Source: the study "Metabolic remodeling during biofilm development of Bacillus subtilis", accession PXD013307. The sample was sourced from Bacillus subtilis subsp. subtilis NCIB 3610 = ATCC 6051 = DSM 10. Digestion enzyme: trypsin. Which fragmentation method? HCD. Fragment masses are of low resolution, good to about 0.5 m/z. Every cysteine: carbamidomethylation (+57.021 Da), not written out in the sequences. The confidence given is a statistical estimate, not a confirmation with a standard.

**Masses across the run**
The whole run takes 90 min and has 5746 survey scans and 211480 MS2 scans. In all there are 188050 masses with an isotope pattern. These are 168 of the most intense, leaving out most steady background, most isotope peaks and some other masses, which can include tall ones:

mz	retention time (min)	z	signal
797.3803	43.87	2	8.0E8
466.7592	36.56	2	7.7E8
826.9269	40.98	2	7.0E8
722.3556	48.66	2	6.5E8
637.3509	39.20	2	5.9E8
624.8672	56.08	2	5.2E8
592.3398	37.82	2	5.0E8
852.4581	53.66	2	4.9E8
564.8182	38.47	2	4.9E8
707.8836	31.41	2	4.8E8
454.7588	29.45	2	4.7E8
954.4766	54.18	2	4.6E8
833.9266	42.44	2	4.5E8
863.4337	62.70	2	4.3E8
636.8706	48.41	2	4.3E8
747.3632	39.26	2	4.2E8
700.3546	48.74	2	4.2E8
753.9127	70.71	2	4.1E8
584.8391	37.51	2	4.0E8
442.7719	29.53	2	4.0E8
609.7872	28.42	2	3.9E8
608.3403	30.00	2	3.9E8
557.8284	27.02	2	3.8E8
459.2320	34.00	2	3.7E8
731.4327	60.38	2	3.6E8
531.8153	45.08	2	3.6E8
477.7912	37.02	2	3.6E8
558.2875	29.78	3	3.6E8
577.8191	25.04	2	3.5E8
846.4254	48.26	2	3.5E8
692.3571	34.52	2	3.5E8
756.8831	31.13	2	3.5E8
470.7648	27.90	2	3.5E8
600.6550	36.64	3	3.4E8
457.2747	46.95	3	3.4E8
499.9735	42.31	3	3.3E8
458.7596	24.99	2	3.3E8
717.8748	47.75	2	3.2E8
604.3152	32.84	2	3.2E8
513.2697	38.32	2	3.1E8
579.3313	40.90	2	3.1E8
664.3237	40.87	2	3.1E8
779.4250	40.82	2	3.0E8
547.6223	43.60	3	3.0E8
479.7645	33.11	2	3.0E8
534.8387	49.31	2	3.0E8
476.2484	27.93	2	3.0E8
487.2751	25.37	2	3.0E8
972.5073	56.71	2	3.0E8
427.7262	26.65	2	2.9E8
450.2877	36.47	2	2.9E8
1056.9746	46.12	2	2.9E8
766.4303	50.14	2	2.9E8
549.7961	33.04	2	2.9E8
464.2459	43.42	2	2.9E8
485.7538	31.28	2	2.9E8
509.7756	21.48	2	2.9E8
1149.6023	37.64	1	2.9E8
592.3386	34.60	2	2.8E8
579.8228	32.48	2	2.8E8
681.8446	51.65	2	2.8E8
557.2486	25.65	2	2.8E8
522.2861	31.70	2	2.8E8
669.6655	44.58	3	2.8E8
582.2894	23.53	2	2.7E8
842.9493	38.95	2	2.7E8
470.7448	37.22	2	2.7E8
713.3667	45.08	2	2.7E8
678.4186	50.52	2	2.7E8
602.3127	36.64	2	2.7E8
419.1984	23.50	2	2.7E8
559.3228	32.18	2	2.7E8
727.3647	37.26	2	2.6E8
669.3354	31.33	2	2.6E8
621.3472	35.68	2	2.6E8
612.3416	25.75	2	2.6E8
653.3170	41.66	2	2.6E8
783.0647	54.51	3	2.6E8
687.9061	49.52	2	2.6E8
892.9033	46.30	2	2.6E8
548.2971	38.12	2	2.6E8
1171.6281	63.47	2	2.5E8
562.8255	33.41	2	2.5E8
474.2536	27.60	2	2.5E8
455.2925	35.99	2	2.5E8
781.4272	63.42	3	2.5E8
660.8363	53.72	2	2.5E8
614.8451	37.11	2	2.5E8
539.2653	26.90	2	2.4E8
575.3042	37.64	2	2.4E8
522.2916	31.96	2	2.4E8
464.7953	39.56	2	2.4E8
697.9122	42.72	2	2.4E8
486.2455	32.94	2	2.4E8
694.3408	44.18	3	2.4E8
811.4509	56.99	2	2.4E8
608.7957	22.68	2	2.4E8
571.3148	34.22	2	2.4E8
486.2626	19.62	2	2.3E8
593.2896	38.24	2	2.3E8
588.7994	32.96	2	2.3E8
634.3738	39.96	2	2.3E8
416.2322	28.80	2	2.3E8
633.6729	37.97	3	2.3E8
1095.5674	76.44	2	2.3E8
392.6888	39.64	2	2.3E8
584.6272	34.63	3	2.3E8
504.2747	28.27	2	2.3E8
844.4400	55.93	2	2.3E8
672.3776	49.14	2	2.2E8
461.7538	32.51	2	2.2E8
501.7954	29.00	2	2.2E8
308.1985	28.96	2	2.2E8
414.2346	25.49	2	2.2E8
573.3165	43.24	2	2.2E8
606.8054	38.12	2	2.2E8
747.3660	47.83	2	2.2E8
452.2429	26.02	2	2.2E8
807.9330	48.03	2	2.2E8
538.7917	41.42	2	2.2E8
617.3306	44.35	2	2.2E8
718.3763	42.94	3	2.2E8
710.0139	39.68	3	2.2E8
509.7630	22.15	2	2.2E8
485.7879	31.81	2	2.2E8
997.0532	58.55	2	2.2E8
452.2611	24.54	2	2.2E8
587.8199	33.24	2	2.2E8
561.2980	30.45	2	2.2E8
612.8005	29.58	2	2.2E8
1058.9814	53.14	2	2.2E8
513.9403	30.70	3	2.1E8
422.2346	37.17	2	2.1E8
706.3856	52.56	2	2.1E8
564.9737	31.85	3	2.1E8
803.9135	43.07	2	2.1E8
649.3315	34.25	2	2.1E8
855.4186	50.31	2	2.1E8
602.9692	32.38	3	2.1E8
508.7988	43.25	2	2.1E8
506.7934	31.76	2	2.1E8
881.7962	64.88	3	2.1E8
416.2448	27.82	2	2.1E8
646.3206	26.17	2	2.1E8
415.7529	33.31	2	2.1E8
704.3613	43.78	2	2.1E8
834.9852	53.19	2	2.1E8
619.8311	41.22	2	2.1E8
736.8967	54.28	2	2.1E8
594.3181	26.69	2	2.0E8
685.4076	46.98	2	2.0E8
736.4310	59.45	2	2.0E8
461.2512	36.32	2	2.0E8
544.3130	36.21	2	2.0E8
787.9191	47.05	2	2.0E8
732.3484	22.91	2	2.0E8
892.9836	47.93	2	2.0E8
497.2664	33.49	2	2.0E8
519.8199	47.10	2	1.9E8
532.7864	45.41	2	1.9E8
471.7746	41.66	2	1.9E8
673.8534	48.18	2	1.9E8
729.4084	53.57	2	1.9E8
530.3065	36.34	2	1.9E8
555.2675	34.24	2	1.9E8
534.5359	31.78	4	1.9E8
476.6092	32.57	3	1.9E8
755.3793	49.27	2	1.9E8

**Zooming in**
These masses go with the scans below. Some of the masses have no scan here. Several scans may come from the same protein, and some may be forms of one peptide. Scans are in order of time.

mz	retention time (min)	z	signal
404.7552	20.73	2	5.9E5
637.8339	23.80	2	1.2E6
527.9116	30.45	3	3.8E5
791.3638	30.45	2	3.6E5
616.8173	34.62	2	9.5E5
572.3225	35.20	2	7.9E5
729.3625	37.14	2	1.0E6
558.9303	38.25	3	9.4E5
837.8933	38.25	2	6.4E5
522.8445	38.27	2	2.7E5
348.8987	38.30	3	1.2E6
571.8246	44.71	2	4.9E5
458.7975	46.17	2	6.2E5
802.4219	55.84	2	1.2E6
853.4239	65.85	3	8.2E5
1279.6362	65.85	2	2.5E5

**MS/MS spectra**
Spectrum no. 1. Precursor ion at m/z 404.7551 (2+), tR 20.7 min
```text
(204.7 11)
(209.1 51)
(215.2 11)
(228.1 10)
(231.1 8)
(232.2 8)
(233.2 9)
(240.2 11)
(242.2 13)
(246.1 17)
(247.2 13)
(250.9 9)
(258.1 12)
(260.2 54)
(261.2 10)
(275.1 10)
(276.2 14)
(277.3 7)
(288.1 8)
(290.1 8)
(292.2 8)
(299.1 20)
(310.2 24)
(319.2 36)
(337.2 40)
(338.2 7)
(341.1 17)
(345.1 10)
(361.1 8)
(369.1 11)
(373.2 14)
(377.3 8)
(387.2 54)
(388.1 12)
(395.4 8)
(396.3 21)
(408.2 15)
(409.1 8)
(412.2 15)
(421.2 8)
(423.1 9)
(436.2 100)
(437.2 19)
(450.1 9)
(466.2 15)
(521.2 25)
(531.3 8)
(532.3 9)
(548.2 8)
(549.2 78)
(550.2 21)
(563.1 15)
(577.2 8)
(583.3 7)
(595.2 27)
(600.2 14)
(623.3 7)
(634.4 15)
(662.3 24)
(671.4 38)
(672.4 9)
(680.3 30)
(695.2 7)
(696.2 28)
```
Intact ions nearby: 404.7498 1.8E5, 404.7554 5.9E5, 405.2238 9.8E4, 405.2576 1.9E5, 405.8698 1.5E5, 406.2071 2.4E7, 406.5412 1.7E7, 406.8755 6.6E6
Leading candidate: HAQVLLK [firm]
Fragment annotation:
* 260.2 = y2
* 373.2 = y3
* 600.2 = y5
* 671.4 = y6
* 209.1 = b2
* 337.2 = b3
* 436.2 = b4
* 549.2 = b5
* 662.3 = b6
* 242.2 = y2-H2O
* 583.3 = y5-NH3
* 319.2 = b3-H2O
* 531.3 = b5-H2O
* 532.3 = b5-NH3
* 437.2 = b4 13C
* 550.2 = b5 13C
* 672.4 = y6 13C

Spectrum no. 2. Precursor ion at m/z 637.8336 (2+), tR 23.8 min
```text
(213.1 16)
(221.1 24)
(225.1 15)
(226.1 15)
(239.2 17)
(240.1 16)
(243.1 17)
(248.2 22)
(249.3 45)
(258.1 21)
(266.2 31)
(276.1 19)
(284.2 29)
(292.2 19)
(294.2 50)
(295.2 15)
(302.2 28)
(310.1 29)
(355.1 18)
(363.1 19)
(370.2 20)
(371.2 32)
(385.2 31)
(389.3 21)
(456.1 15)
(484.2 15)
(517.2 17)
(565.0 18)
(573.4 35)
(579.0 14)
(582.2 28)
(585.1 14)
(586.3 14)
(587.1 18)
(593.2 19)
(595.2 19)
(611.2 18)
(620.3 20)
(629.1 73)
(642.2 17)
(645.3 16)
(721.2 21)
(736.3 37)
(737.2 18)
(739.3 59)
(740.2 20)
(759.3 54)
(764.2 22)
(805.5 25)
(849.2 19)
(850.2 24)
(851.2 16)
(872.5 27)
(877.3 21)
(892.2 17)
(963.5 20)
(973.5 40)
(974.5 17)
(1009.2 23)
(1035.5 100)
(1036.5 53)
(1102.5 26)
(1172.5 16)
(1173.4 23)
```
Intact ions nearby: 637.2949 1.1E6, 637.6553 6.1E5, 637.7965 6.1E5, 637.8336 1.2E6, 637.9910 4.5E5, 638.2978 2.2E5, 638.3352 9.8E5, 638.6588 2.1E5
Leading candidate: TAETLNQQIEK [firm]
Fragment annotation:
* 276.1 = y2
* 389.3 = y3
* 517.2 = y4
* 645.3 = y5
* 759.3 = y6
* 872.5 = y7
* 973.5 = y8
* 1102.5 = y9
* 1173.4 = y10
* 302.2 = b3
* 258.1 = y2-H2O
* 284.2 = b3-H2O
* 385.2 = b4-H2O
* 371.2 = y3-H2O or y6-H2O^2
* 629.1 = p-H2O^2
* 974.5 = y8 13C

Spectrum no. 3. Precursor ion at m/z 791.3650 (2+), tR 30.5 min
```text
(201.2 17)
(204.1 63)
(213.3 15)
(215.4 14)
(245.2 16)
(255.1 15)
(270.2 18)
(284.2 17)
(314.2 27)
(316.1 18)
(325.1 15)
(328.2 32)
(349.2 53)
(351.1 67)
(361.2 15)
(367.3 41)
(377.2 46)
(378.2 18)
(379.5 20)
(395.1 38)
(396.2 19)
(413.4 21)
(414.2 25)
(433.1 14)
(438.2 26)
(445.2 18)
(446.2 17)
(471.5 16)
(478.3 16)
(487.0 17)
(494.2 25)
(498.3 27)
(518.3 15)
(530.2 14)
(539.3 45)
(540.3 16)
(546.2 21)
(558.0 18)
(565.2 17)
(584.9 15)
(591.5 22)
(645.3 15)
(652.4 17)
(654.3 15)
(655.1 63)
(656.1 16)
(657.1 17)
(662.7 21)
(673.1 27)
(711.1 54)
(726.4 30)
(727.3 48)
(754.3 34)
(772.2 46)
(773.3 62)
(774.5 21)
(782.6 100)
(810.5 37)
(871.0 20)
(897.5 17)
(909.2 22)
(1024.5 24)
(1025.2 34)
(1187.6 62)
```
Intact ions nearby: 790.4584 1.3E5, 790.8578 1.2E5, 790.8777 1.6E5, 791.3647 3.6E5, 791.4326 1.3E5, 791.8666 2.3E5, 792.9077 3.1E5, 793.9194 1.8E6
Leading candidate: EAGHYDVVGDTSFGK [firm]
Fragment annotation:
* 204.1 = y2
* 351.1 = y3
* 438.2 = y4
* 539.3 = y5
* 654.3 = y6
* 711.1 = y7
* 810.5 = y8
* 1024.5 = y10
* 1187.6 = y11
* 662.7 = y12^2
* 727.3 = y14^2
* 395.1 = b4
* 558.0 = b5
* 673.1 = b6
* 772.2 = b7
* 655.1 = b6-H2O
* 530.2 = a5
* 782.6 = p-H2O^2
* 540.3 = y5 13C
* 656.1 = b6-H2O 13C

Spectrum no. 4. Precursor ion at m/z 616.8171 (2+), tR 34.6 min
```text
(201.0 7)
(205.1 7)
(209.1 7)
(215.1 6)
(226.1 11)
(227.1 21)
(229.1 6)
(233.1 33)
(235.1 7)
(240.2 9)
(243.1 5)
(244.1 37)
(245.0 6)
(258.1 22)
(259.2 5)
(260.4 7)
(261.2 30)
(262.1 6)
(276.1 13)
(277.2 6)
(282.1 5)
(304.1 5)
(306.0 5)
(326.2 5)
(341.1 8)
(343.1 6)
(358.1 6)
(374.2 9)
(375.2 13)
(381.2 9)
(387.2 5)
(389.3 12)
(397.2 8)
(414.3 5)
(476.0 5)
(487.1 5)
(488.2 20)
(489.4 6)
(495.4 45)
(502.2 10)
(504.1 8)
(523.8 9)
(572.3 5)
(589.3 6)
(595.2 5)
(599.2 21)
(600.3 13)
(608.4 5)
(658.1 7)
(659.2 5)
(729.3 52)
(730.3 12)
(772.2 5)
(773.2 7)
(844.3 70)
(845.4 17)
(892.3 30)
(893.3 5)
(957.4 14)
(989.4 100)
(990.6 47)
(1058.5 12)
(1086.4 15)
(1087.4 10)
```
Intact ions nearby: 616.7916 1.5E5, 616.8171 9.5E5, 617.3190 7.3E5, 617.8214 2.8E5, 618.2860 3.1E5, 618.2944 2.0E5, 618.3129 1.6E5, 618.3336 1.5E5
Leading candidate: DQPYIQIAER [good]
Fragment annotation:
* 304.1 = y2
* 375.2 = y3
* 488.2 = y4
* 729.3 = y6
* 892.3 = y7
* 989.4 = y8
* 495.4 = y8^2
* 244.1 = b2
* 341.1 = b3
* 504.1 = b4
* 1058.5 = b9
* 358.1 = y3-NH3
* 226.1 = b2-H2O
* 227.1 = b2-NH3
* 487.1 = b4-NH3
* 476.0 = a4
* 589.3 = a5
* 599.2 = b5-H2O or y5-NH3
* 730.3 = y6 13C
* 893.3 = y7 13C
* 990.6 = y8 13C

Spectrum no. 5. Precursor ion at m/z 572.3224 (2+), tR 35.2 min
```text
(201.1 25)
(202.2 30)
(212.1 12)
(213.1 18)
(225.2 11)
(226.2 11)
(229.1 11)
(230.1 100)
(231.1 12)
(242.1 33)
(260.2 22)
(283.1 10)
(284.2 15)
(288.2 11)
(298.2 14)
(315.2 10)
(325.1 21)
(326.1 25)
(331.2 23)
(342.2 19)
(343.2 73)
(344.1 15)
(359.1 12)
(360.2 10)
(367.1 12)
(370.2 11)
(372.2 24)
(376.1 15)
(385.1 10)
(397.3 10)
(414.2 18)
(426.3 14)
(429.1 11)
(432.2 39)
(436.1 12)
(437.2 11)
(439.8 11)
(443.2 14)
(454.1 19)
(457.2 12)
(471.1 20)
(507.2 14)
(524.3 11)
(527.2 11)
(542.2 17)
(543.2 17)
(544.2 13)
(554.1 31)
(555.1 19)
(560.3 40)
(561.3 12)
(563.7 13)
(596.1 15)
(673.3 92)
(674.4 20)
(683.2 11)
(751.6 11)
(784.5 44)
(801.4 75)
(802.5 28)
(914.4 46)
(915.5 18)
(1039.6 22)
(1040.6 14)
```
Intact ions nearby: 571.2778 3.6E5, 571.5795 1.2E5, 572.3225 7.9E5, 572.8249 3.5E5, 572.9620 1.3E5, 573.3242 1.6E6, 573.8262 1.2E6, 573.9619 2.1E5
Leading candidate: NDLQLQTALK [firm]
Fragment annotation:
* 260.2 = y2
* 331.2 = y3
* 432.2 = y4
* 560.3 = y5
* 673.3 = y6
* 801.4 = y7
* 914.4 = y8
* 230.1 = b2
* 343.2 = b3
* 471.1 = b4
* 242.1 = y2-H2O
* 414.2 = y4-H2O
* 212.1 = b2-H2O
* 213.1 = b2-NH3
* 325.1 = b3-H2O
* 326.1 = b3-NH3
* 454.1 = b4-NH3
* 315.2 = a3
* 443.2 = a4
* 561.3 = y5 13C
* 674.4 = y6 13C
* 802.5 = y7 13C
* 915.5 = y8 13C

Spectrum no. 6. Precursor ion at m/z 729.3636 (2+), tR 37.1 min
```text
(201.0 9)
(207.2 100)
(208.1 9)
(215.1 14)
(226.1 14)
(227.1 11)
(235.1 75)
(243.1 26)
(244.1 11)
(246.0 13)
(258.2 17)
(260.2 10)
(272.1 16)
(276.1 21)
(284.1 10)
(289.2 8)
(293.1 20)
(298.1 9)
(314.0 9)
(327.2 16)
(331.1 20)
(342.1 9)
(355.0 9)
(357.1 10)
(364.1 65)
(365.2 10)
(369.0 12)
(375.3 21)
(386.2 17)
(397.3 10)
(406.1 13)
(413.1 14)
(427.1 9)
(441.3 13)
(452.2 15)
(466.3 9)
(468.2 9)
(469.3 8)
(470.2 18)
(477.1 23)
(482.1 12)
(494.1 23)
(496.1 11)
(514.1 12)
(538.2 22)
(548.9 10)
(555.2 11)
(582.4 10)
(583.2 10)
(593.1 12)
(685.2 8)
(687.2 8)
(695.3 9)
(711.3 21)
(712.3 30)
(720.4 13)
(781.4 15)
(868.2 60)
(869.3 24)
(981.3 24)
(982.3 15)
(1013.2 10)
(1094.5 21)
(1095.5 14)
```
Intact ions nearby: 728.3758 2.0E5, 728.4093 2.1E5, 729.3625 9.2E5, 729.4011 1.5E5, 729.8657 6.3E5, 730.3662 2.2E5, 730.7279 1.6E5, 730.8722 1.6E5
Leading candidate: AYELISNEYVEK [firm]
Fragment annotation:
* 276.1 = y2
* 375.3 = y3
* 538.2 = y4
* 781.4 = y6
* 868.2 = y7
* 981.3 = y8
* 1094.5 = y9
* 235.1 = b2
* 364.1 = b3
* 477.1 = b4
* 357.1 = y3-H2O
* 207.2 = a2
* 720.4 = p-H2O^2
* 365.2 = b3 13C
* 869.3 = y7 13C
* 982.3 = y8 13C
* 1095.5 = y9 13C

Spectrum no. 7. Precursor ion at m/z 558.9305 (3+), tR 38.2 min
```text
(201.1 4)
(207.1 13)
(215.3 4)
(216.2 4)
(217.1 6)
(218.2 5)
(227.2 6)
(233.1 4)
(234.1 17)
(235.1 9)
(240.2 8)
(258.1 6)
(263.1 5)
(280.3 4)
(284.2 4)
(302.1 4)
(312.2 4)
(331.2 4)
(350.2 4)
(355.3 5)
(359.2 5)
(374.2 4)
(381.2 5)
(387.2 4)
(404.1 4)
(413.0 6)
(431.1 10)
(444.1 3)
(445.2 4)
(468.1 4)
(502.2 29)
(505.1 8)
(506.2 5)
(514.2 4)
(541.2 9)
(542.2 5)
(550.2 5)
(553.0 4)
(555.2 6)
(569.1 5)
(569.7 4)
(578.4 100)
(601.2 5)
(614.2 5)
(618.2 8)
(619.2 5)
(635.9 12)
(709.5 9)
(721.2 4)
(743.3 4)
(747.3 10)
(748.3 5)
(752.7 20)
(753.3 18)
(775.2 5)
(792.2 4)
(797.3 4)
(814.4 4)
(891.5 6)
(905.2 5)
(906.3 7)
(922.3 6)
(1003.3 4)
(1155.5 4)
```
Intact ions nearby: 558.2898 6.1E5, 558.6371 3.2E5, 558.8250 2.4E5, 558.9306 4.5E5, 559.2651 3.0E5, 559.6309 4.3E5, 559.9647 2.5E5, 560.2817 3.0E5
Leading candidate: GLSFDPGREDGYFSK [firm]
Fragment annotation:
* 234.1 = y2
* 381.2 = y3
* 601.2 = y5
* 1155.5 = y10
* 578.4 = y10^2
* 635.9 = y11^2
* 709.5 = y12^2
* 752.7 = y13^2
* 258.1 = b3
* 216.2 = y2-H2O
* 217.1 = y2-NH3
* 240.2 = b3-H2O
* 387.2 = b4-H2O
* 502.2 = b5-H2O or y13^3

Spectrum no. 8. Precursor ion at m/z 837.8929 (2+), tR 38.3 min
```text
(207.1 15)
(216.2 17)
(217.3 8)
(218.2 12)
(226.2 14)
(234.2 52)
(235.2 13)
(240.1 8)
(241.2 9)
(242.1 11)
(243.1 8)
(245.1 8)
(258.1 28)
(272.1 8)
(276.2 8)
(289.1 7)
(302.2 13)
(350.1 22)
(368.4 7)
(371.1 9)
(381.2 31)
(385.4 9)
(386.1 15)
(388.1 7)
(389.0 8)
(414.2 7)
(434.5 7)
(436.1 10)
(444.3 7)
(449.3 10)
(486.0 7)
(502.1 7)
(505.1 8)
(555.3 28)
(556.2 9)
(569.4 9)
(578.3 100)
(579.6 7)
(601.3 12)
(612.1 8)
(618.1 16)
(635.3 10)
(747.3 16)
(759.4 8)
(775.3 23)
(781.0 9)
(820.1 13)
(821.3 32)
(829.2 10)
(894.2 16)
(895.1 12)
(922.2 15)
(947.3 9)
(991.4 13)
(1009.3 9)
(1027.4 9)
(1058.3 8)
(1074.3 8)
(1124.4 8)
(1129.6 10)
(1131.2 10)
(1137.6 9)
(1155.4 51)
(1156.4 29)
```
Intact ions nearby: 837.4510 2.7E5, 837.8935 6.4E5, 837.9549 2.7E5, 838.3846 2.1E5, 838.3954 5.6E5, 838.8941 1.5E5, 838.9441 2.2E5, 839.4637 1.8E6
The same neutral mass as scan 7, at another charge and at about the same time. Shared peaks include that scan's b3, y2, y3, y5, y10 and y10^2.
Leading candidate: GLSFDPGREDGYFSK [firm]
Fragment annotation:
* 234.2 = y2
* 381.2 = y3
* 601.3 = y5
* 1058.3 = y9
* 1155.4 = y10
* 578.3 = y10^2
* 258.1 = b3
* 1074.3 = b10
* 414.2 = y7-H2O^2
* 240.1 = b3-H2O
* 388.1 = b4-NH3
* 502.1 = b5-H2O
* 1156.4 = y10 13C

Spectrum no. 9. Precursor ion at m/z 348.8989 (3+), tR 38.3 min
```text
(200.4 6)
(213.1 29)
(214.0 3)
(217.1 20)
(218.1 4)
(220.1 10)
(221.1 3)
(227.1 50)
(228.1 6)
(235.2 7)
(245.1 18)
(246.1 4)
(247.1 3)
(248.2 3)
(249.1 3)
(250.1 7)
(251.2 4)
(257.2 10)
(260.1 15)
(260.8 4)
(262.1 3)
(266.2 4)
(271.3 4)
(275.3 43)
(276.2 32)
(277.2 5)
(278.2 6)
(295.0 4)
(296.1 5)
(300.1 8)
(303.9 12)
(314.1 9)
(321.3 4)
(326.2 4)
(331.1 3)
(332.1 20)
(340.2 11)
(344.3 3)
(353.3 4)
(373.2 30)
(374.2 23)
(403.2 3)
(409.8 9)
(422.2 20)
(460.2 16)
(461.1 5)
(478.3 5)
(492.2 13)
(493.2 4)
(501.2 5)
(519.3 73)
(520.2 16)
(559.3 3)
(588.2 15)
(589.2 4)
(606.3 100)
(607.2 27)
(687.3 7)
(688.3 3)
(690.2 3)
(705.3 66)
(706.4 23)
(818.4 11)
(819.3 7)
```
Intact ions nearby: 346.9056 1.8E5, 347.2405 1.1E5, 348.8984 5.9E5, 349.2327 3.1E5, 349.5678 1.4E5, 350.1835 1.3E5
Leading candidate: IIIVSPFKK [firm]
Fragment annotation:
* 275.3 = y2
* 422.2 = y3
* 519.3 = y4
* 260.1 = y4^2
* 606.3 = y5
* 303.9 = y5^2
* 705.3 = y6
* 353.3 = y6^2
* 818.4 = y7
* 409.8 = y7^2
* 227.1 = b2
* 340.2 = b3
* 220.1 = b4^2
* 257.2 = y2-H2O
* 520.2 = y4 13C
* 607.2 = y5 13C
* 706.4 = y6 13C
* 819.3 = y7 13C

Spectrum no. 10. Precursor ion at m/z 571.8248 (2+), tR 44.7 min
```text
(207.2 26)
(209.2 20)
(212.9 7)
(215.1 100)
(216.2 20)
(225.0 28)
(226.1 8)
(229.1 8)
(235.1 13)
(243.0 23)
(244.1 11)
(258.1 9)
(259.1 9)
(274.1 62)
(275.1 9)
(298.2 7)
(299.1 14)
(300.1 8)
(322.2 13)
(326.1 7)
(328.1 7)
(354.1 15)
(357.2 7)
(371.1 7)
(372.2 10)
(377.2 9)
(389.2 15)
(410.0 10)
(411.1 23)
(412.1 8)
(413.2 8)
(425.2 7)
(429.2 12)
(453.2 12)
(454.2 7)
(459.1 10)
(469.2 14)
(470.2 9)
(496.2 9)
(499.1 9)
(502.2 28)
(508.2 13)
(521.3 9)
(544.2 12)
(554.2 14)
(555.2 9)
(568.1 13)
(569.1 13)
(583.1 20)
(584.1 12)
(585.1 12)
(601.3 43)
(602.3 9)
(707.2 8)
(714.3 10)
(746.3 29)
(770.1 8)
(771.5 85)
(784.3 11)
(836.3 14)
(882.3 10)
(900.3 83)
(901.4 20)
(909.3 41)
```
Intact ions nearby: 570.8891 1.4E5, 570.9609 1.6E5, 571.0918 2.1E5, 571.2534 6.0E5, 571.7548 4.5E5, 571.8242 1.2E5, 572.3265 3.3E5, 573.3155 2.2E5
Leading candidate: EIEGLVIDVR [firm]
Fragment annotation:
* 274.1 = y2
* 389.2 = y3
* 502.2 = y4
* 601.3 = y5
* 714.3 = y6
* 771.5 = y7
* 900.3 = y8
* 243.0 = b2
* 372.2 = b3
* 429.2 = b4
* 371.1 = y3-H2O
* 225.0 = b2-H2O
* 354.1 = b3-H2O
* 411.1 = b4-H2O
* 215.1 = a2
* 412.1 = b4-H2O 13C
* 602.3 = y5 13C
* 901.4 = y8 13C

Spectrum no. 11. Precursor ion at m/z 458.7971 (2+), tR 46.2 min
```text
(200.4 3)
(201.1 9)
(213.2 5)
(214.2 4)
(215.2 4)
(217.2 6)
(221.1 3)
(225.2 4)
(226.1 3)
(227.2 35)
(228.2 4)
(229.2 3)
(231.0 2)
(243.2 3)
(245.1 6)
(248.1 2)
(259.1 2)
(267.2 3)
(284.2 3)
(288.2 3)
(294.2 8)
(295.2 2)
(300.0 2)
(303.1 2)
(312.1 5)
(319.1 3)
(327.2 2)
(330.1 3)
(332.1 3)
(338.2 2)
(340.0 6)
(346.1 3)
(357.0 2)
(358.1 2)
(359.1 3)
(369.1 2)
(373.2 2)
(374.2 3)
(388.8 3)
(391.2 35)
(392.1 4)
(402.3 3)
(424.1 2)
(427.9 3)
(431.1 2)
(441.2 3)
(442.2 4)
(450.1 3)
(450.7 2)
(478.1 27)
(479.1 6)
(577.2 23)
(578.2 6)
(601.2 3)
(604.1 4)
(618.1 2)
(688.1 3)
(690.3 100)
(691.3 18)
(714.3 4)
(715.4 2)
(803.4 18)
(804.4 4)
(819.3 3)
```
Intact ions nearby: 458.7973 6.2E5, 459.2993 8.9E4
Compared with scan 9, this peptide measures about 128.10 Da lighter. Recurring here: scan 9's b2. Shifted by that mass: that scan's y3 to 294.2 (y2 here), y4 to 391.2 (y3 here), y5 to 478.1 (y4 here), y6 to 577.2 (y5 here), y7 to 690.3 (y6 here).
Leading candidate: IIIVSPFK [firm]
Fragment annotation:
* 294.2 = y2
* 391.2 = y3
* 478.1 = y4
* 577.2 = y5
* 690.3 = y6
* 803.4 = y7
* 227.2 = b2
* 312.1 = a3
* 392.1 = y3 13C
* 479.1 = y4 13C
* 578.2 = y5 13C
* 691.3 = y6 13C
* 804.4 = y7 13C

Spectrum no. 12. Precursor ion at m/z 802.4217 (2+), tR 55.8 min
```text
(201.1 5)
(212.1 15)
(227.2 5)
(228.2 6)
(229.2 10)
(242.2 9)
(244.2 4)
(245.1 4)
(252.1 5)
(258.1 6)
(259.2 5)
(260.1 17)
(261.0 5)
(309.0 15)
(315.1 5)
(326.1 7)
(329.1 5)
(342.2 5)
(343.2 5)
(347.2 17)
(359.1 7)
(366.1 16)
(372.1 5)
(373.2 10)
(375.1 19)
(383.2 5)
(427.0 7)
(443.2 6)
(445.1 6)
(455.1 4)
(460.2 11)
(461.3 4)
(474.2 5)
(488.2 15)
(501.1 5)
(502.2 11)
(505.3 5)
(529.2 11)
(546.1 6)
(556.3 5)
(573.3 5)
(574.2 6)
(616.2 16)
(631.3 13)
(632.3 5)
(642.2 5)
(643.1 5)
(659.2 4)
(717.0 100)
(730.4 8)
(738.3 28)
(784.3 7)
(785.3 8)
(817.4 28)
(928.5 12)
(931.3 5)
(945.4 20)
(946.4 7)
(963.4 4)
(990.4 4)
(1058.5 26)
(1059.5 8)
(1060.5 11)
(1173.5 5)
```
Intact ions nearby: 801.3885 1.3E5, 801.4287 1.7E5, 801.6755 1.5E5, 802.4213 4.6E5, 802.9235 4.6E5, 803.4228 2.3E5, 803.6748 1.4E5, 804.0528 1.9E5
Leading candidate: GNPGGYLQSVEEILK [firm]
Fragment annotation:
* 260.1 = y2
* 373.2 = y3
* 502.2 = y4
* 631.3 = y5
* 730.4 = y6
* 817.4 = y7
* 945.4 = y8
* 1058.5 = y9
* 717.0 = y13^2
* 326.1 = b4
* 383.2 = b5
* 546.1 = b6
* 659.2 = b7
* 928.5 = y8-NH3
* 252.1 = b3-NH3
* 309.0 = b4-NH3
* 366.1 = b5-NH3
* 529.2 = b6-NH3
* 642.2 = b7-NH3
* 632.3 = y5 13C
* 946.4 = y8 13C
* 1059.5 = y9 13C

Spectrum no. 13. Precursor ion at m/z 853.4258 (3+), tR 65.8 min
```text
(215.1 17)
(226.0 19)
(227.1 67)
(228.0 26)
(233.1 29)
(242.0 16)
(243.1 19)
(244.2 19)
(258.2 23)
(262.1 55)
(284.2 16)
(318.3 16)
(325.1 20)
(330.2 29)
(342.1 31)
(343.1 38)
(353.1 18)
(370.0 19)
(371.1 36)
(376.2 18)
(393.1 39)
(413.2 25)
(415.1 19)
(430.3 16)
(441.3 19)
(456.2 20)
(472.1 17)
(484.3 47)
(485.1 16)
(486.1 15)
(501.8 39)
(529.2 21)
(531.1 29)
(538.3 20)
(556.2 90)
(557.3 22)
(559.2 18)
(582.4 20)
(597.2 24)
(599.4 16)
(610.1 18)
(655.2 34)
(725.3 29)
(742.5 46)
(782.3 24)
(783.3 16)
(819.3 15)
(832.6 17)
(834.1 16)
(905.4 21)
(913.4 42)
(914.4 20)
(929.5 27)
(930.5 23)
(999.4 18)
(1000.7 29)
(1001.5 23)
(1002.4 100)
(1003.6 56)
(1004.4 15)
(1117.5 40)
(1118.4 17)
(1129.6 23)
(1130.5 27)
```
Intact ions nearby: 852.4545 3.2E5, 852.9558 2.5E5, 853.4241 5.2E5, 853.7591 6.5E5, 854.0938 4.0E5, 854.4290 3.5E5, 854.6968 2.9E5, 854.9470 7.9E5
Leading candidate: LLEGAIQGMLSTLNDPYSVYMDK [firm]
Fragment annotation:
* 262.1 = y2
* 393.1 = y3
* 556.2 = y4
* 655.2 = y5
* 742.5 = y6
* 905.4 = y7
* 1002.4 = y8
* 501.8 = y8^2
* 1117.5 = y9
* 559.2 = y9^2
* 227.1 = b2
* 413.2 = b4
* 484.3 = b5
* 782.3 = b8
* 913.4 = b9
* 456.2 = a5
* 725.3 = b7 or y6-NH3
* 485.1 = b5 13C
* 914.4 = b9 13C
* 1003.6 = y8 13C
* 1118.4 = y9 13C

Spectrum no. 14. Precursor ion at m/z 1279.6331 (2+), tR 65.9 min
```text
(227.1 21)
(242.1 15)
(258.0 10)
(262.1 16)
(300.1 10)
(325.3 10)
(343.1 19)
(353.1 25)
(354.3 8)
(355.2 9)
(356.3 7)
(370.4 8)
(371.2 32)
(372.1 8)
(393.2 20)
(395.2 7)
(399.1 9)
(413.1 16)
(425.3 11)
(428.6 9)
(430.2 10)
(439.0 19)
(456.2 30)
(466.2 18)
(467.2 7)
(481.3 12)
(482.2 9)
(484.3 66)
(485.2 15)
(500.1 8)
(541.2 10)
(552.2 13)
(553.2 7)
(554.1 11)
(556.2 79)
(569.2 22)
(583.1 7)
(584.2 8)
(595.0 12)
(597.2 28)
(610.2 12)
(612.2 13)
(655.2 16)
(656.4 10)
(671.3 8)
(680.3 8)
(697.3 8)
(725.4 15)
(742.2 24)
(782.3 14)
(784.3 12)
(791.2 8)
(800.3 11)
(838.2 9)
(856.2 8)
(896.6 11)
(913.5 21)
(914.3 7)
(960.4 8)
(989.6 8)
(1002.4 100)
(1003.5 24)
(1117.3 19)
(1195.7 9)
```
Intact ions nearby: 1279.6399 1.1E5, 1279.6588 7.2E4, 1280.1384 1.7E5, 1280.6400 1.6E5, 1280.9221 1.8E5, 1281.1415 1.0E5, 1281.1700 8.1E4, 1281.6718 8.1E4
Same neutral mass as scan 13, at another charge and at about the same time. The peaks in common include that scan's b9, y2, y3, y4, y5, y6, y8 and y9.
Leading candidate: LLEGAIQGMLSTLNDPYSVYMDK [firm]
Fragment annotation:
* 262.1 = y2
* 393.2 = y3
* 556.2 = y4
* 655.2 = y5
* 742.2 = y6
* 1002.4 = y8
* 1117.3 = y9
* 227.1 = b2
* 413.1 = b4
* 484.3 = b5
* 597.2 = b6
* 725.4 = b7
* 782.3 = b8
* 913.5 = b9
* 395.2 = b4-H2O
* 466.2 = b5-H2O
* 896.6 = b9-NH3
* 456.2 = a5
* 569.2 = a6
* 697.3 = a7
* 467.2 = b5-H2O 13C
* 485.2 = b5 13C
* 914.3 = b9 13C
* 1003.5 = y8 13C

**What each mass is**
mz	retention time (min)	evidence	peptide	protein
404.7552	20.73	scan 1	HAQVLLK	ctpB
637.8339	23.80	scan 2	TAETLNQQIEK	ctpB
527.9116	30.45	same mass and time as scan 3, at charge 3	EAGHYDVVGDTSFGK	ctpB
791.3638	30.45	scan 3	EAGHYDVVGDTSFGK	ctpB
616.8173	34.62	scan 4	DQPYIQIAER	ctpB
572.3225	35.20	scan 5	NDLQLQTALK	ctpB
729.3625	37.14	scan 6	AYELISNEYVEK	ctpB
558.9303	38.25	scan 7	GLSFDPGREDGYFSK	ctpB
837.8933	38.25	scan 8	GLSFDPGREDGYFSK	ctpB
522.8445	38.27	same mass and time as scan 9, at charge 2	IIIVSPFKK	ctpB
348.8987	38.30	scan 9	IIIVSPFKK	ctpB
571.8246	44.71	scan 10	EIEGLVIDVR	ctpB
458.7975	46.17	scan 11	IIIVSPFK	ctpB
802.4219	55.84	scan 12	GNPGGYLQSVEEILK	ctpB
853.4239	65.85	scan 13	LLEGAIQGMLSTLNDPYSVYMDK	ctpB
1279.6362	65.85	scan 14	LLEGAIQGMLSTLNDPYSVYMDK	ctpB

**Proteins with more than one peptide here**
- Scans 1, 2, 3, 4, 5, 6, 7, 8, 9, 10, 11, 12, 13 and 14: 12 peptides of Carboxy-terminal processing protease CtpB (ctpB, O35002). These scans cover residues 58-69, 75-97, 125-133, 241-265, 271-280, 320-334, 403-424, 449-459 and 466-475 of its 480 residues.